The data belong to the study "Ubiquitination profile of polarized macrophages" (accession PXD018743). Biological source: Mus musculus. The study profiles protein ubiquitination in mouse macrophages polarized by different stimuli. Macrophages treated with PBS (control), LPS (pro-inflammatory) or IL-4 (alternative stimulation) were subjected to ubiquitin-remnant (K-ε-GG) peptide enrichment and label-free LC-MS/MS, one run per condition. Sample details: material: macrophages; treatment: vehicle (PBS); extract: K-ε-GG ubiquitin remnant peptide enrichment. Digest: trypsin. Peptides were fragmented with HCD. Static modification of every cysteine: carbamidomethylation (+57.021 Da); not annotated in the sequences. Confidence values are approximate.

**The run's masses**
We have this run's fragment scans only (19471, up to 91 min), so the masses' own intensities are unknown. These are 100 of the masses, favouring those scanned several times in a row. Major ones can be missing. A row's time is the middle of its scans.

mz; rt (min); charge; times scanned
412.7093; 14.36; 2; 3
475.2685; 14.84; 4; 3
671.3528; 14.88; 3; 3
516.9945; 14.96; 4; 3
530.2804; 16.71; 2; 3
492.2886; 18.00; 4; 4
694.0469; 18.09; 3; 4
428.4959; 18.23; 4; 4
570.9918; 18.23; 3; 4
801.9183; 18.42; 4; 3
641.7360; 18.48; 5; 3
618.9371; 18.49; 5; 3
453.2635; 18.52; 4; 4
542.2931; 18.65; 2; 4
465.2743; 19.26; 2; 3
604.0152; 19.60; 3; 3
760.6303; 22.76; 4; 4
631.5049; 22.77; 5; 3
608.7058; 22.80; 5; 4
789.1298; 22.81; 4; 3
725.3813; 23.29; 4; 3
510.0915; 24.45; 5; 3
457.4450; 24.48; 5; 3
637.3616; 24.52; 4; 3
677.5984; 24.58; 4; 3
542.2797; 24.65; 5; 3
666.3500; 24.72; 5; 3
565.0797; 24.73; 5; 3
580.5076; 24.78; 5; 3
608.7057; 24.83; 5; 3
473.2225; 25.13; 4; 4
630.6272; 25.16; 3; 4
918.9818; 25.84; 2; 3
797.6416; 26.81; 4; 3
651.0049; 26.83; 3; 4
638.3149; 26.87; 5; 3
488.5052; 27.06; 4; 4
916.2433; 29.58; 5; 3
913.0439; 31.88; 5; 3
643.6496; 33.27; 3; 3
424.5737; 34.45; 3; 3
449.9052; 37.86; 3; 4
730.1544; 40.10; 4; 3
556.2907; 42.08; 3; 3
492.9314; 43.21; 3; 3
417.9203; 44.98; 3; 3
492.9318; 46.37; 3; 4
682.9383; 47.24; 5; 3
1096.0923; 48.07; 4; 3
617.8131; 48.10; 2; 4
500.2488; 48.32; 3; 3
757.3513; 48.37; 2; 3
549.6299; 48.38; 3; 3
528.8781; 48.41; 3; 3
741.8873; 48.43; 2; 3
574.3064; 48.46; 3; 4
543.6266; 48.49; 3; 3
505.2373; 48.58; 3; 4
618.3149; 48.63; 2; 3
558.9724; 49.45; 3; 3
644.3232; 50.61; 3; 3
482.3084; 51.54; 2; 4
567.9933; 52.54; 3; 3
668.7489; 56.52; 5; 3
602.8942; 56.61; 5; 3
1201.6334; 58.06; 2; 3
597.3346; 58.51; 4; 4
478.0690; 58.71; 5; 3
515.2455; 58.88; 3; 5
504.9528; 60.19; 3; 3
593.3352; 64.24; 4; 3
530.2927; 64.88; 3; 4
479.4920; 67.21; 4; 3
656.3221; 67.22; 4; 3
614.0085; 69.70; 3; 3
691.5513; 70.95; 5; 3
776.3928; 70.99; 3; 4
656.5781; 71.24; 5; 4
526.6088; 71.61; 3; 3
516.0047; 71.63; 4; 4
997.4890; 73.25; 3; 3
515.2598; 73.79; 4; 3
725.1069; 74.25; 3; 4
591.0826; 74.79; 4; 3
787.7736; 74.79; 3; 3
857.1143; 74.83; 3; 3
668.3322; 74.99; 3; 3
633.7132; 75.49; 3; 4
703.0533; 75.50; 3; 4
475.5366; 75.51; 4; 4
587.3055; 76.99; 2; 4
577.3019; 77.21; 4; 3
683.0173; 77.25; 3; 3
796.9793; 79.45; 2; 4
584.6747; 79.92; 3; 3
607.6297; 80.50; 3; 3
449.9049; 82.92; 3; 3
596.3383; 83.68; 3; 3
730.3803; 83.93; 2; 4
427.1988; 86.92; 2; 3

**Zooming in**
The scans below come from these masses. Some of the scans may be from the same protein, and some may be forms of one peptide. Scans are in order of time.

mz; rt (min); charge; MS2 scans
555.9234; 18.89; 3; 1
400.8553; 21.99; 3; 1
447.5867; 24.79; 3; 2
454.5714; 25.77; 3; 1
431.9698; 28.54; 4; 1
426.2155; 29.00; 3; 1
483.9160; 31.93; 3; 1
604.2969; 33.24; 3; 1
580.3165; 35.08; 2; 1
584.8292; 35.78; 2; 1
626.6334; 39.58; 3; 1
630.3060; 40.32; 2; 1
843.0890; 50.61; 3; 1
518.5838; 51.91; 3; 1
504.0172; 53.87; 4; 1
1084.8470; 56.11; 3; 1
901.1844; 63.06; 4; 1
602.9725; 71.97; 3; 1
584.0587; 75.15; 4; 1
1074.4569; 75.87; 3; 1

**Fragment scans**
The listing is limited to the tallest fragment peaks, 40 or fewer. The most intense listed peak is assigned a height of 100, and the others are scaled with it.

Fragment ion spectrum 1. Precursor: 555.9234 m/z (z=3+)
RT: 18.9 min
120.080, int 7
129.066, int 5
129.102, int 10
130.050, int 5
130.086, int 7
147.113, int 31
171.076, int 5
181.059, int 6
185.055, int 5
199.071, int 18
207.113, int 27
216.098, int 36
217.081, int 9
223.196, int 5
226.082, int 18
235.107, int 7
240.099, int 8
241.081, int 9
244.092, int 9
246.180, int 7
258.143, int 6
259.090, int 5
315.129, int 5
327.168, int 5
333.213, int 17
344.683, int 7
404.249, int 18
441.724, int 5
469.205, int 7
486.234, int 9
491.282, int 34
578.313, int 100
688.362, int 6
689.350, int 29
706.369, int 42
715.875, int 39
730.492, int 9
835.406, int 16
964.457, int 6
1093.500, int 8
Interpreted peaks:
- 147.113: y1
- 246.180: y2
- 333.213: y3
- 404.249: y4
- 491.282: y5
- 578.313: y6
- 706.369: y7
- 835.406: y8
- 964.457: y9
- 1093.500: y10
- 244.092: b2
- 486.234: b3
- 129.102: y1-H2O
- 130.086: y1-NH3
- 688.362: y7-H2O
- 689.350: y7-NH3
- 344.683: y7-H2O++
- 226.082: b2-H2O
- 469.205: b3-NH3
- 235.107: b3-NH3++
- 216.098: a2
- 199.071: internal SE-H2O
- 217.081: internal SE
- 241.081: internal EE-H2O
- 258.143: internal ASV
- 259.090: internal EE
Top hit: NEK(gg)SEEEQSSASVK
Probability: 99%
Could also be: -
Protein: Heterogeneous nuclear ribonucleoproteins C1/C2 (Hnrnpc, Q9Z204)

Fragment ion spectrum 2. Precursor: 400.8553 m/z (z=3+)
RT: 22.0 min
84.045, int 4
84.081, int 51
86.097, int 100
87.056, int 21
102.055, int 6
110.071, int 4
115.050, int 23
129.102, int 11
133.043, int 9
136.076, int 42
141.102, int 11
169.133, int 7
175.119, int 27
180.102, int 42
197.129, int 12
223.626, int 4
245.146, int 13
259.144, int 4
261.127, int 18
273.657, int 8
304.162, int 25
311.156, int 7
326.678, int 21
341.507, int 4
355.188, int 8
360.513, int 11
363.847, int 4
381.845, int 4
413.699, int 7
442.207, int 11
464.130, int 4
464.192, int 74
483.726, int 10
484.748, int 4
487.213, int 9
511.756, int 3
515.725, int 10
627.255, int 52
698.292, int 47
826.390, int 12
Interpreted peaks:
- 175.119: y1
- 304.162: y2
- 464.192: y3
- 627.255: y4
- 698.292: y5
- 261.127: b2
- 197.129: b2-CH4SO
- 84.045: imm. E-H2O
- 86.097: imm. L/I
- 102.055: imm. E
- 133.043: imm. C(cam)
- 136.076: imm. Y
Top hit: LM(ox)K(gg)AYCER
Probability: 99%
Could also be: -
Protein: Small ubiquitin-related modifier 2 (Sumo2, P61957) (or a close relative)

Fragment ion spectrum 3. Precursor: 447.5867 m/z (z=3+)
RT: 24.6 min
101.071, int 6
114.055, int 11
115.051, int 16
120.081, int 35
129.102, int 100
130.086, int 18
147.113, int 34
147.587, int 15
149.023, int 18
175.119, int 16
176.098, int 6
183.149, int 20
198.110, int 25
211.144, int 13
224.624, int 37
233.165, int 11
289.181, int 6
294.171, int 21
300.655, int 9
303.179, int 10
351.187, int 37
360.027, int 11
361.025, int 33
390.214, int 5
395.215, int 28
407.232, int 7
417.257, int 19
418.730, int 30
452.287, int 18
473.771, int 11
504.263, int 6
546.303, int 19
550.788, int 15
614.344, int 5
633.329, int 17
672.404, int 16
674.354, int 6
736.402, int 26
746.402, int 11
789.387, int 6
Interpreted peaks:
- 147.113: y1
- 407.232: y3
- 736.402: y5
- 473.771: y7++
- 147.587: b2++
- 395.215: b3
- 198.110: b3++
- 303.179: b5++
- 129.102: y1-H2O
- 130.086: y1-NH3
- 672.404: y5-CH4SO
Top hit: RHTPLSK(gg)LM(ox)K
Probability: 99%
Could also be: -
Protein: Small ubiquitin-related modifier 2 (Sumo2, P61957) (or a close relative)

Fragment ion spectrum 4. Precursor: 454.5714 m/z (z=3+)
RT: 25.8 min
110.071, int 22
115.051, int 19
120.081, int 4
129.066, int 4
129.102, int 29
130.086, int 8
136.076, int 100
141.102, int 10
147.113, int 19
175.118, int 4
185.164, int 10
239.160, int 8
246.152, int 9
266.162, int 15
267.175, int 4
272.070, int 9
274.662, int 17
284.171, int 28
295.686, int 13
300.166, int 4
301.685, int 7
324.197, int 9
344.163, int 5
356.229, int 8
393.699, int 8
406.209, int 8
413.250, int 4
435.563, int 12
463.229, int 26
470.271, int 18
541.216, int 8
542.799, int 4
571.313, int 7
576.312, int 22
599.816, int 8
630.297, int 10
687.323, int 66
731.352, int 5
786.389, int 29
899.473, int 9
Interpreted peaks:
- 147.113: y1
- 284.171: y2
- 470.271: y4
- 630.297: y5
- 687.323: y6
- 344.163: y6++
- 786.389: y7
- 393.699: y7++
- 899.473: y8
- 571.313: y9++
- 599.816: y10++
- 463.229: b3
- 576.312: b4
- 129.102: y1-H2O
- 130.086: y1-NH3
- 266.162: y2-H2O
- 300.166: internal GK(gg)
- 356.229: internal K(gg)I
- 413.250: internal GK(gg)I
- 110.071: imm. H
- 136.076: imm. Y
Top hit: YGK(gg)IVGCSVHK
Probability: 99%
Could also be: -
Protein: Heterogeneous nuclear ribonucleoproteins C1/C2 (Hnrnpc, Q9Z204) (or a close relative)

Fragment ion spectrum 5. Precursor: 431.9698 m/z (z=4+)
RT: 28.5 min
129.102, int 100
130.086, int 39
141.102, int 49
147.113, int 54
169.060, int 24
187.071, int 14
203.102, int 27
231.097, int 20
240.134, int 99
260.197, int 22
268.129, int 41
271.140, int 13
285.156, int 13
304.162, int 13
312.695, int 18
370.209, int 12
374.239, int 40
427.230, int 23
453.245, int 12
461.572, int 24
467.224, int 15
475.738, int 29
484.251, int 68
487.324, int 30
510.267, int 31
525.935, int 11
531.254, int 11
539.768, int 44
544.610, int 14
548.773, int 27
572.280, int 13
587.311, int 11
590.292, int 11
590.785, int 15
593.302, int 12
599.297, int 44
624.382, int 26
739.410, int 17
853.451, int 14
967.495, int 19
Interpreted peaks:
- 147.113: y1
- 260.197: y2
- 374.239: y3
- 487.324: y4
- 624.382: y5
- 312.695: y5++
- 739.410: y6
- 370.209: y6++
- 853.451: y7
- 427.230: y7++
- 285.156: y7+++
- 967.495: y8
- 484.251: y8++
- 548.773: y9++
- 599.297: y10++
- 187.071: b2
- 129.102: y1-H2O
- 130.086: y1-NH3
- 475.738: y8-NH3++
- 539.768: y9-H2O++
- 590.292: y10-H2O++
- 590.785: y10-NH3++
- 169.060: b2-H2O
- 268.129: b3-H2O
- 510.267: b4-H2O
- 203.102: internal TE-CO
- 231.097: internal TE
Top hit: EGVK(gg)TENNDHINLK
Probability: 99%
Could also be: -
Protein: Small ubiquitin-related modifier 2 (Sumo2, P61957)

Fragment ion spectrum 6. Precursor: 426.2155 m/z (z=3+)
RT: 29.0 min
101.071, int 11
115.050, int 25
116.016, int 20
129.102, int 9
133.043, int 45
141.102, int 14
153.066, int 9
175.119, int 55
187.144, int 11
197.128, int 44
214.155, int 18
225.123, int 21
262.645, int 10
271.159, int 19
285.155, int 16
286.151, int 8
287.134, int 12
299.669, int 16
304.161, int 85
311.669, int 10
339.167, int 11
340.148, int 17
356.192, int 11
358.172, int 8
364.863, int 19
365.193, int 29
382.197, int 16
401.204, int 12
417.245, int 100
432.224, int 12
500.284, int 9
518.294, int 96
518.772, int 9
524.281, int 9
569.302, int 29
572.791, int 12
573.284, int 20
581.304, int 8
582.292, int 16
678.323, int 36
Interpreted peaks:
- 175.119: y1
- 304.161: y2
- 417.245: y3
- 518.294: y4
- 678.323: y5
- 286.151: y2-H2O
- 287.134: y2-NH3
- 500.284: y4-H2O
- 225.123: b2-NH3
- 339.167: b3-H2O
- 340.148: b3-NH3
- 581.304: b4-H2O
- 582.292: b4-NH3
- 101.071: a1
- 214.155: a2
- 358.172: internal DK(gg)
- 133.043: imm. C(cam)
Top hit: QLDK(gg)CTIER
Probability: 99%
Could also be: -
Protein: MORC family CW-type zinc finger protein 3 (Morc3, F7BJB9)

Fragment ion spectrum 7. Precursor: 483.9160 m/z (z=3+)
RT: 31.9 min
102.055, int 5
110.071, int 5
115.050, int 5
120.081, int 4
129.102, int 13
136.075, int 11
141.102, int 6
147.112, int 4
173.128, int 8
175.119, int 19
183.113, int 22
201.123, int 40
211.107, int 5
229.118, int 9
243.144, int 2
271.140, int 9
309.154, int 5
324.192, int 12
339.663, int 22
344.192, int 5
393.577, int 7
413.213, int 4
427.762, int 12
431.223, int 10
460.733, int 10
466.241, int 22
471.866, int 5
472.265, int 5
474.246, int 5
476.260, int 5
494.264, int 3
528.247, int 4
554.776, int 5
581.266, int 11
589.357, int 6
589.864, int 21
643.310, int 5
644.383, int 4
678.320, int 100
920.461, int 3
Interpreted peaks:
- 175.119: y1
- 466.241: y3
- 581.266: y4
- 678.320: y5
- 339.663: y5++
- 920.461: y6
- 460.733: y6++
- 554.776: y8++
- 229.118: b2
- 211.107: b2-H2O
- 324.192: b3-H2O
- 102.055: a1
- 201.123: a2
- 344.192: internal TK(gg)
- 413.213: internal STK(gg)-H2O
- 431.223: internal STK(gg)
- 136.075: imm. Y
Top hit: EVLSTK(gg)PDYQR
Probability: 99%
Could also be: -
Protein: Kinetochore-associated protein DSN1 homolog (Dsn1, Q9CYC5)

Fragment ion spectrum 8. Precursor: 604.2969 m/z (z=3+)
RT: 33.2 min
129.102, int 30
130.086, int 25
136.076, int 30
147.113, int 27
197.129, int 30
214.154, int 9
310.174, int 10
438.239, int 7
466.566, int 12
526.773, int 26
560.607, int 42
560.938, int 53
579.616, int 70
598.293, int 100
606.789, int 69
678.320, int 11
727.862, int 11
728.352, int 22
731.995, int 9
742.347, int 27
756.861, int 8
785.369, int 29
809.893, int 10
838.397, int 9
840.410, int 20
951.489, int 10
Interpreted peaks:
- 147.113: y1
- 310.174: y2
- 438.239: y3
- 838.397: y6
- 951.489: y7
- 526.773: y8++
- 606.789: y9++
- 727.862: y10++
- 785.369: y11++
- 129.102: y1-H2O
- 130.086: y1-NH3
- 678.320: b10-H2O++
- 742.347: b11-H2O++
- 214.154: a2
- 598.293: p-H2O+++
- 136.076: imm. Y
Top hit: QLDK(gg)CTIERDQYK
Probability: 99%
Could also be: -
Protein: MORC family CW-type zinc finger protein 3 (Morc3, F7BJB9)

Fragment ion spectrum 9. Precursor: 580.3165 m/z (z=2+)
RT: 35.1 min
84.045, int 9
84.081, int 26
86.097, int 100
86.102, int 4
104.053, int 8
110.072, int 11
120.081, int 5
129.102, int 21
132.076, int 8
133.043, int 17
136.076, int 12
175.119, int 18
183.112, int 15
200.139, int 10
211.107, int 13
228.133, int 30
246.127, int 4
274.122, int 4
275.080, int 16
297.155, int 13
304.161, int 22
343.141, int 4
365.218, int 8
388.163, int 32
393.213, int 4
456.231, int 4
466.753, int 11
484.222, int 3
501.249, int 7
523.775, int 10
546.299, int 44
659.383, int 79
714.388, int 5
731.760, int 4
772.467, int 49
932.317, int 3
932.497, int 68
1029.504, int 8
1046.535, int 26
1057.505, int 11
Interpreted peaks: no assignments
Top hit: no confident match

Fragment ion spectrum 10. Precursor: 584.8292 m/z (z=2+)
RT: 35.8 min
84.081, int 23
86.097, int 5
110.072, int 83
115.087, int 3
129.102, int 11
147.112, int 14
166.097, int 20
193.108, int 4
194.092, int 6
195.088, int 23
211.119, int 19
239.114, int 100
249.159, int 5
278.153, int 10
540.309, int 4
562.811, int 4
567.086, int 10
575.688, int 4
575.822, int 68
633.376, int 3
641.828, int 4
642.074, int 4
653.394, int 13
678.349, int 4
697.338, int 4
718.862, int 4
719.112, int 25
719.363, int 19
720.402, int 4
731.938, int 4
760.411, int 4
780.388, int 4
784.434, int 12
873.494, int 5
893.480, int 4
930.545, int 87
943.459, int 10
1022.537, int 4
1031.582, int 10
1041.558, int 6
Interpreted peaks:
- 147.112: y1
- 278.153: y2
- 633.376: y4
- 720.402: y5
- 930.545: y7
- 1031.582: y8
- 239.114: b2
- 1022.537: b8
- 129.102: y1-H2O
- 760.411: b6-H2O
- 873.494: b7-H2O
- 211.119: a2
- 575.822: p-H2O++
- 540.309: internal PLSK(gg)
- 653.394: internal PLSK(gg)L
- 784.434: internal PLSK(gg)LM
- 84.081: imm. K-NH3
- 86.097: imm. L/I
- 110.072: imm. H
Top hit: HTPLSK(gg)LMK
Probability: 99%
Could also be: -
Protein: Small ubiquitin-related modifier 2 (Sumo2, P61957) (or a close relative)

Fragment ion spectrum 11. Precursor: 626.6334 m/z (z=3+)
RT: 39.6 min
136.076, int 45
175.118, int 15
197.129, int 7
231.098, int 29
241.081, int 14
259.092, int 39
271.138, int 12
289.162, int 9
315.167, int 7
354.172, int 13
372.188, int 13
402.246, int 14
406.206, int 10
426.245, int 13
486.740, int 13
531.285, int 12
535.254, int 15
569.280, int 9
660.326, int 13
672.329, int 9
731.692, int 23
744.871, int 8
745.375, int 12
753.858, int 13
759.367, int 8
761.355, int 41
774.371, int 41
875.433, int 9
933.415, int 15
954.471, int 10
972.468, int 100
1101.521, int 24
Interpreted peaks:
- 175.118: y1
- 289.162: y2
- 402.246: y3
- 531.285: y4
- 660.326: y5
- 774.371: y6
- 875.433: y7
- 972.468: y8
- 486.740: y8++
- 1101.521: y9
- 672.329: y10++
- 753.858: y11++
- 259.092: b2
- 954.471: y8-H2O
- 241.081: b2-H2O
- 354.172: b3-H2O
- 759.367: b5-H2O
- 231.098: a2
- 372.188: internal K(gg)E
- 406.206: internal YK(gg)
- 136.076: imm. Y
Top hit: EELYK(gg)EPTNEELNR
Probability: 99%
Could also be: -
Protein: Nucleolar protein 6 (Nol6, Q8R5K4)

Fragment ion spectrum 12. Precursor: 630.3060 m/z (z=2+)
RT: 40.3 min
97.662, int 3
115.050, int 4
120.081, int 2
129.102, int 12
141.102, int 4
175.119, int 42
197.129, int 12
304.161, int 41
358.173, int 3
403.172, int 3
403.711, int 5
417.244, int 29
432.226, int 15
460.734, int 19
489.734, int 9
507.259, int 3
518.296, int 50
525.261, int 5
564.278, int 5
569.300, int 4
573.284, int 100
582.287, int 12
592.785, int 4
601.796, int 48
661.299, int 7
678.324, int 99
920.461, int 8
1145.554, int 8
Relative to scan 6, the neutral mass is about 17.03 Da lighter. The peaks in common include that scan's y1, y2, y3, y4 and y5.
Interpreted peaks:
- 175.119: y1
- 304.161: y2
- 417.244: y3
- 518.296: y4
- 678.324: y5
- 920.461: y6
- 460.734: y6++
- 582.287: b4
- 661.299: y5-NH3
- 564.278: b4-H2O
- 197.129: a2
- 358.173: internal DK(gg)
- 403.172: internal K(gg)C
Top hit: (pyro)-QLDK(gg)CTIER
Probability: 99%
Could also be: -
Protein: MORC family CW-type zinc finger protein 3 (Morc3, F7BJB9)

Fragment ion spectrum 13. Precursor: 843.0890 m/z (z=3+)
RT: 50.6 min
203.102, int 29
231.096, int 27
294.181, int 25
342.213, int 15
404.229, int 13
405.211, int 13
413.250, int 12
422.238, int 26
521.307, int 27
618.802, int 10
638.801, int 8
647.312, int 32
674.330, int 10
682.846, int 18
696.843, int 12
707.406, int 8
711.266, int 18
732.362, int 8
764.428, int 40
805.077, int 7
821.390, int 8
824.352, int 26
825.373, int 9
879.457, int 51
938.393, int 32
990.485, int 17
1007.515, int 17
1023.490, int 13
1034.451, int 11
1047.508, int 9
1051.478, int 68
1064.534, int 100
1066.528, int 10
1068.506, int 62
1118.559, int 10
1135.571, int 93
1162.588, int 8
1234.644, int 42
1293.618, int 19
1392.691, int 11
Interpreted peaks:
- 294.181: y2
- 422.238: y3
- 521.307: y4
- 707.406: y6
- 764.428: y7
- 879.457: y8
- 1007.515: y9
- 1064.534: y10
- 1135.571: y11
- 1234.644: y12
- 231.096: b2
- 711.266: b6
- 824.352: b7
- 938.393: b8
- 1051.478: b9
- 1293.618: b10
- 647.312: b10++
- 1392.691: b11
- 696.843: b11++
- 732.362: b12++
- 404.229: y3-H2O
- 405.211: y3-NH3
- 990.485: y9-NH3
- 1047.508: y10-NH3
- 1034.451: b9-NH3
- 638.801: b10-NH3++
- 203.102: a2
- 1023.490: a9
- 342.213: internal K(gg)V
- 413.250: internal K(gg)VA
Top hit: TENNDHINLK(gg)VAGQDGSVVQFK
Probability: 99%
Could also be: -
Protein: Small ubiquitin-related modifier 2 (Sumo2, P61957)

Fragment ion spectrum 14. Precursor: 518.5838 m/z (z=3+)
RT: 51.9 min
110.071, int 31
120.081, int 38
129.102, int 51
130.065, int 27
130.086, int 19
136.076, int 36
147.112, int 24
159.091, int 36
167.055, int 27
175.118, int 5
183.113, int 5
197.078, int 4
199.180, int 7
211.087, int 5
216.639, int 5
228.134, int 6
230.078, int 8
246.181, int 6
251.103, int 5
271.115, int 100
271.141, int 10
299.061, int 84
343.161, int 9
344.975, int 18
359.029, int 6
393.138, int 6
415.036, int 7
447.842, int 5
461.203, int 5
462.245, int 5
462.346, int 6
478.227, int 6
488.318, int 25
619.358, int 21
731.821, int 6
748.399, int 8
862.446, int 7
Interpreted peaks:
- 147.112: y1
- 246.181: y2
- 488.318: y3
- 619.358: y4
- 748.399: y5
- 862.446: y6
- 228.134: b2
- 343.161: b3
- 129.102: y1-H2O
- 130.086: y1-NH3
- 393.138: internal NDY
- 136.076: imm. Y
- 159.091: imm. W
Top hit: LNDYWNEMK(gg)VK
Probability: 99%
Could also be: -
Protein: MORC family CW-type zinc finger protein 3 (Morc3, F7BJB9)

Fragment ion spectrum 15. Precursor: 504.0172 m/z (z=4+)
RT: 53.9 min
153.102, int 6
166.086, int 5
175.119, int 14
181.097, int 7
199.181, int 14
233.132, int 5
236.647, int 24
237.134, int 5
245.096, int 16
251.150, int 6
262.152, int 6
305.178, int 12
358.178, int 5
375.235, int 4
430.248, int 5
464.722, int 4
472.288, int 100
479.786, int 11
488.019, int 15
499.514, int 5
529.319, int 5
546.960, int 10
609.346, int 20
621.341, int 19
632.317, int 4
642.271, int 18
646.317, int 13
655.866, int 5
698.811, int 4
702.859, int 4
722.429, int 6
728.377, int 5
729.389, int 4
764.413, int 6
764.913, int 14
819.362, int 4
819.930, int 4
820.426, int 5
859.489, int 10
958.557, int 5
Interpreted peaks:
- 175.119: y1
- 262.152: y2
- 375.235: y3
- 472.288: y4
- 236.647: y4++
- 609.346: y5
- 305.178: y5++
- 722.429: y6
- 859.489: y7
- 430.248: y7++
- 958.557: y8
- 479.786: y8++
- 529.319: y9++
- 764.413: y13++
- 245.096: b2
- 358.178: b3
- 819.362: b7
- 646.317: b11++
- 702.859: b12++
- 181.097: b2-CH4SO
- 488.019: p-CH4SO++++
- 499.514: p-H2O++++
- 237.134: internal HV
- 251.150: internal HL
Top hit: PM(ox)IQAFDHVVHLHPLSR
Probability: 95%
Could also be: -
Protein: Nucleolar protein 6 (Nol6, Q8R5K4)

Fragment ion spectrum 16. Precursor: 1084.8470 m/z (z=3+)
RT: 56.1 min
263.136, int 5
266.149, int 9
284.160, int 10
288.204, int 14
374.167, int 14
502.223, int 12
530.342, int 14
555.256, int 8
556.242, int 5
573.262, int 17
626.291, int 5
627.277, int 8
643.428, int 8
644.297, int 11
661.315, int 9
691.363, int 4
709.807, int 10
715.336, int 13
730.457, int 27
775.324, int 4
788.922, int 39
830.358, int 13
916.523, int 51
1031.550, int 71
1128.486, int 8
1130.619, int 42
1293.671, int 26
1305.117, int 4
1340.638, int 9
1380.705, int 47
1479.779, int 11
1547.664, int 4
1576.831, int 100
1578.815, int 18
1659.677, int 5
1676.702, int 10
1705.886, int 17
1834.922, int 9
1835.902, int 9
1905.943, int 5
Interpreted peaks:
- 288.204: y2
- 530.342: y3
- 643.428: y4
- 730.457: y5
- 916.523: y7
- 1031.550: y8
- 1130.619: y9
- 1293.671: y10
- 1380.705: y11
- 1479.779: y12
- 1576.831: y13
- 788.922: y13++
- 1705.886: y14
- 1834.922: y15
- 1905.943: y16
- 1305.117: y24++
- 1340.638: y25++
- 374.167: b4
- 502.223: b5
- 573.262: b6
- 644.297: b7
- 715.336: b8
- 830.358: b9
- 1547.664: b17
- 1676.702: b18
- 555.256: b6-H2O
- 556.242: b6-NH3
- 626.291: b7-H2O
- 627.277: b7-NH3
- 1128.486: b13-H2O
- 1659.677: b18-NH3
- 266.149: internal PVS-H2O
- 284.160: internal PVS
- 661.315: internal PVSYVD
Top hit: STGQQAAADGSTASNAEEPVSYVDGESLK(gg)LR
Probability: 99%
Could also be: -
Protein: MORC family CW-type zinc finger protein 3 (Morc3, F7BJB9)

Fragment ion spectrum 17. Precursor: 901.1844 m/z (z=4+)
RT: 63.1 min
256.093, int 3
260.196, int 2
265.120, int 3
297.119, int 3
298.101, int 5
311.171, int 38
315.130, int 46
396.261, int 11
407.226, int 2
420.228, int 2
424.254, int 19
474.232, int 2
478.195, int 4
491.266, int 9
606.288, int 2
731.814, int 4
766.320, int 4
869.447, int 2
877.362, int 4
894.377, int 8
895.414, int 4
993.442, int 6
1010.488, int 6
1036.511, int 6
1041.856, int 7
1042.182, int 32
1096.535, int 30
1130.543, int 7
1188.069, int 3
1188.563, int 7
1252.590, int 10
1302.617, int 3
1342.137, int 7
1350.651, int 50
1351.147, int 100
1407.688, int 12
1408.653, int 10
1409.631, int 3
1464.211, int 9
Interpreted peaks:
- 260.196: y2
- 420.228: y3
- 491.266: y4
- 606.288: y5
- 766.320: y6
- 894.377: y7
- 993.442: y8
- 1408.653: y11
- 1130.543: y17++
- 1188.069: y18++
- 1252.590: y19++
- 1350.651: y21++
- 1464.211: y23++
- 1041.856: y25+++
- 315.130: b3
- 478.195: b4
- 474.232: y4-NH3
- 877.362: y7-NH3
- 1342.137: y21-NH3++
- 297.119: b3-H2O
- 298.101: b3-NH3
- 311.171: internal PVN
- 424.254: internal PVNL
- 1042.182: y25+++ isotope
- 1188.563: y18++ isotope
- 1351.147: y21++ isotope
Top hit: NAEYPVNLPVEDIQK(gg)RPDQTWVQCDACLK selected as M+1
Probability: 95%
Could also be: -
Protein: MORC family CW-type zinc finger protein 3 (Morc3, F7BJB9)

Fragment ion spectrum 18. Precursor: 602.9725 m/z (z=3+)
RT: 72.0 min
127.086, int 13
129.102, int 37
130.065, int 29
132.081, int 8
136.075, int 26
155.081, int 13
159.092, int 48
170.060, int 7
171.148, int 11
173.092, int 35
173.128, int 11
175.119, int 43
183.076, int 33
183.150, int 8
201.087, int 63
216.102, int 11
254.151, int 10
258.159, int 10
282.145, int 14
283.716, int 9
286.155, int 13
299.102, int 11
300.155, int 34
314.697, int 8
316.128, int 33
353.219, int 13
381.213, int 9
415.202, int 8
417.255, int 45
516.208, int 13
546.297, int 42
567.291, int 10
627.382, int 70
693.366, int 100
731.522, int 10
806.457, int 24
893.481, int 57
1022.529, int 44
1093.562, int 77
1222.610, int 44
Interpreted peaks:
- 175.119: y1
- 417.255: y2
- 546.297: y3
- 693.366: y4
- 806.457: y5
- 893.481: y6
- 1022.529: y7
- 1093.562: y8
- 1222.610: y9
- 201.087: b2
- 300.155: b3
- 183.076: b2-H2O
- 282.145: b3-H2O
- 381.213: b4-H2O
- 567.291: b5-H2O
- 173.092: a2
- 258.159: internal VW-CO
- 286.155: internal VW
- 316.128: internal WE
- 516.208: internal WEAE
- 159.092: imm. W
Top hit: EAVVWEAESLFEK(gg)R
Probability: 99%
Could also be: -
Protein: Nucleolar protein 6 (Nol6, Q8R5K4)

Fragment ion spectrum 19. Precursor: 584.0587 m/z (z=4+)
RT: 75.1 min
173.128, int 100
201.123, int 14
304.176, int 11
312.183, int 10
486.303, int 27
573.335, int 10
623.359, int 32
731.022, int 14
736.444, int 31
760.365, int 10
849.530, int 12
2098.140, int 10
Interpreted peaks:
- 486.303: y4
- 623.359: y5
- 312.183: y5++
- 736.444: y6
- 849.530: y7
- 201.123: b2
- 173.128: a2
- 304.176: internal FR
Top hit: TVFRPPFDM(ox)YDVLIHLTPR
Probability: 90%
Could also be: -
Protein: Nucleolar protein 6 (Nol6, Q8R5K4)

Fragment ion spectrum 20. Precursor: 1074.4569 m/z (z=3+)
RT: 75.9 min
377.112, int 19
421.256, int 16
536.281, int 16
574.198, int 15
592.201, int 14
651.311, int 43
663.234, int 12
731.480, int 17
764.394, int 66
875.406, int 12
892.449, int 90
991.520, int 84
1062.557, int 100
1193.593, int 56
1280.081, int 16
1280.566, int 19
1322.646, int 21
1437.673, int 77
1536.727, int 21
Interpreted peaks:
- 421.256: y3
- 536.281: y4
- 651.311: y5
- 764.394: y6
- 892.449: y7
- 991.520: y8
- 1062.557: y9
- 1193.593: y10
- 1322.646: y11
- 1437.673: y12
- 1536.727: y13
- 1280.081: y21++
- 377.112: b3
- 592.201: b5
- 663.234: b6
- 574.198: b5-H2O
Top hit: SECSQASCTESK(gg)SEVDEMAVQLDDVFR
Probability: 99%
Could also be: -
Protein: MORC family CW-type zinc finger protein 3 (Morc3, F7BJB9)

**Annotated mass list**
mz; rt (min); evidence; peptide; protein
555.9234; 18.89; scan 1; NEK(gg)SEEEQSSASVK; Hnrnpc
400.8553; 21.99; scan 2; LM(ox)K(gg)AYCER; Sumo2 (or a close relative)
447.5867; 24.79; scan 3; RHTPLSK(gg)LM(ox)K; Sumo2 (or a close relative)
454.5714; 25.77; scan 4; YGK(gg)IVGCSVHK; Hnrnpc (or a close relative)
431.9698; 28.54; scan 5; EGVK(gg)TENNDHINLK; Sumo2
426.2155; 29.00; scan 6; QLDK(gg)CTIER; Morc3
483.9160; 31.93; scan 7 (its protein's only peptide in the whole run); EVLSTK(gg)PDYQR; Dsn1 (rests on one peptide)
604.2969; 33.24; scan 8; QLDK(gg)CTIERDQYK; Morc3
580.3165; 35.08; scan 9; unlabelled; -
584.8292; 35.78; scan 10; HTPLSK(gg)LMK; Sumo2 (or a close relative)
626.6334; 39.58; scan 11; EELYK(gg)EPTNEELNR; Nol6
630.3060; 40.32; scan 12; (pyro)-QLDK(gg)CTIER; Morc3
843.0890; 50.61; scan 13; TENNDHINLK(gg)VAGQDGSVVQFK; Sumo2
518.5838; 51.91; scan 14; LNDYWNEMK(gg)VK; Morc3
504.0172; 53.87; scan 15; PM(ox)IQAFDHVVHLHPLSR; Nol6
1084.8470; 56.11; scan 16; STGQQAAADGSTASNAEEPVSYVDGESLK(gg)LR; Morc3
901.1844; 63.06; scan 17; NAEYPVNLPVEDIQK(gg)RPDQTWVQCDACLK selected as M+1; Morc3
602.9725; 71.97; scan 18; EAVVWEAESLFEK(gg)R; Nol6
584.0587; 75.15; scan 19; TVFRPPFDM(ox)YDVLIHLTPR; Nol6
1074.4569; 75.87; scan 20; SECSQASCTESK(gg)SEVDEMAVQLDDVFR; Morc3

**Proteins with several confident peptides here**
- Scans 1 and 4: 2 peptides of Heterogeneous nuclear ribonucleoproteins C1/C2 (Hnrnpc, Q9Z204). These scans cover residues 40-50 and 238-251 of its 313 residues. 1 of the peptides could also come from a close relative.
- Scans 2, 3, 5, 10 and 13: 5 peptides of Small ubiquitin-related modifier 2 (Sumo2, P61957). These scans cover residues 8-33 and 36-50 of its 95 residues. 3 of the peptides could also come from a close relative.
- Scans 6, 8, 12, 14, 16, 17 and 20: 6 peptides of MORC family CW-type zinc finger protein 3 (Morc3, F7BJB9). These scans cover residues 378-388, 390-418, 798-837 and 866-896 of its 942 residues.
- Scans 11, 15, 18 and 19: 4 peptides of Nucleolar protein 6 (Nol6, Q8R5K4). These scans cover residues 67-80, 471-487, 605-618 and 1005-1023 of its 1152 residues.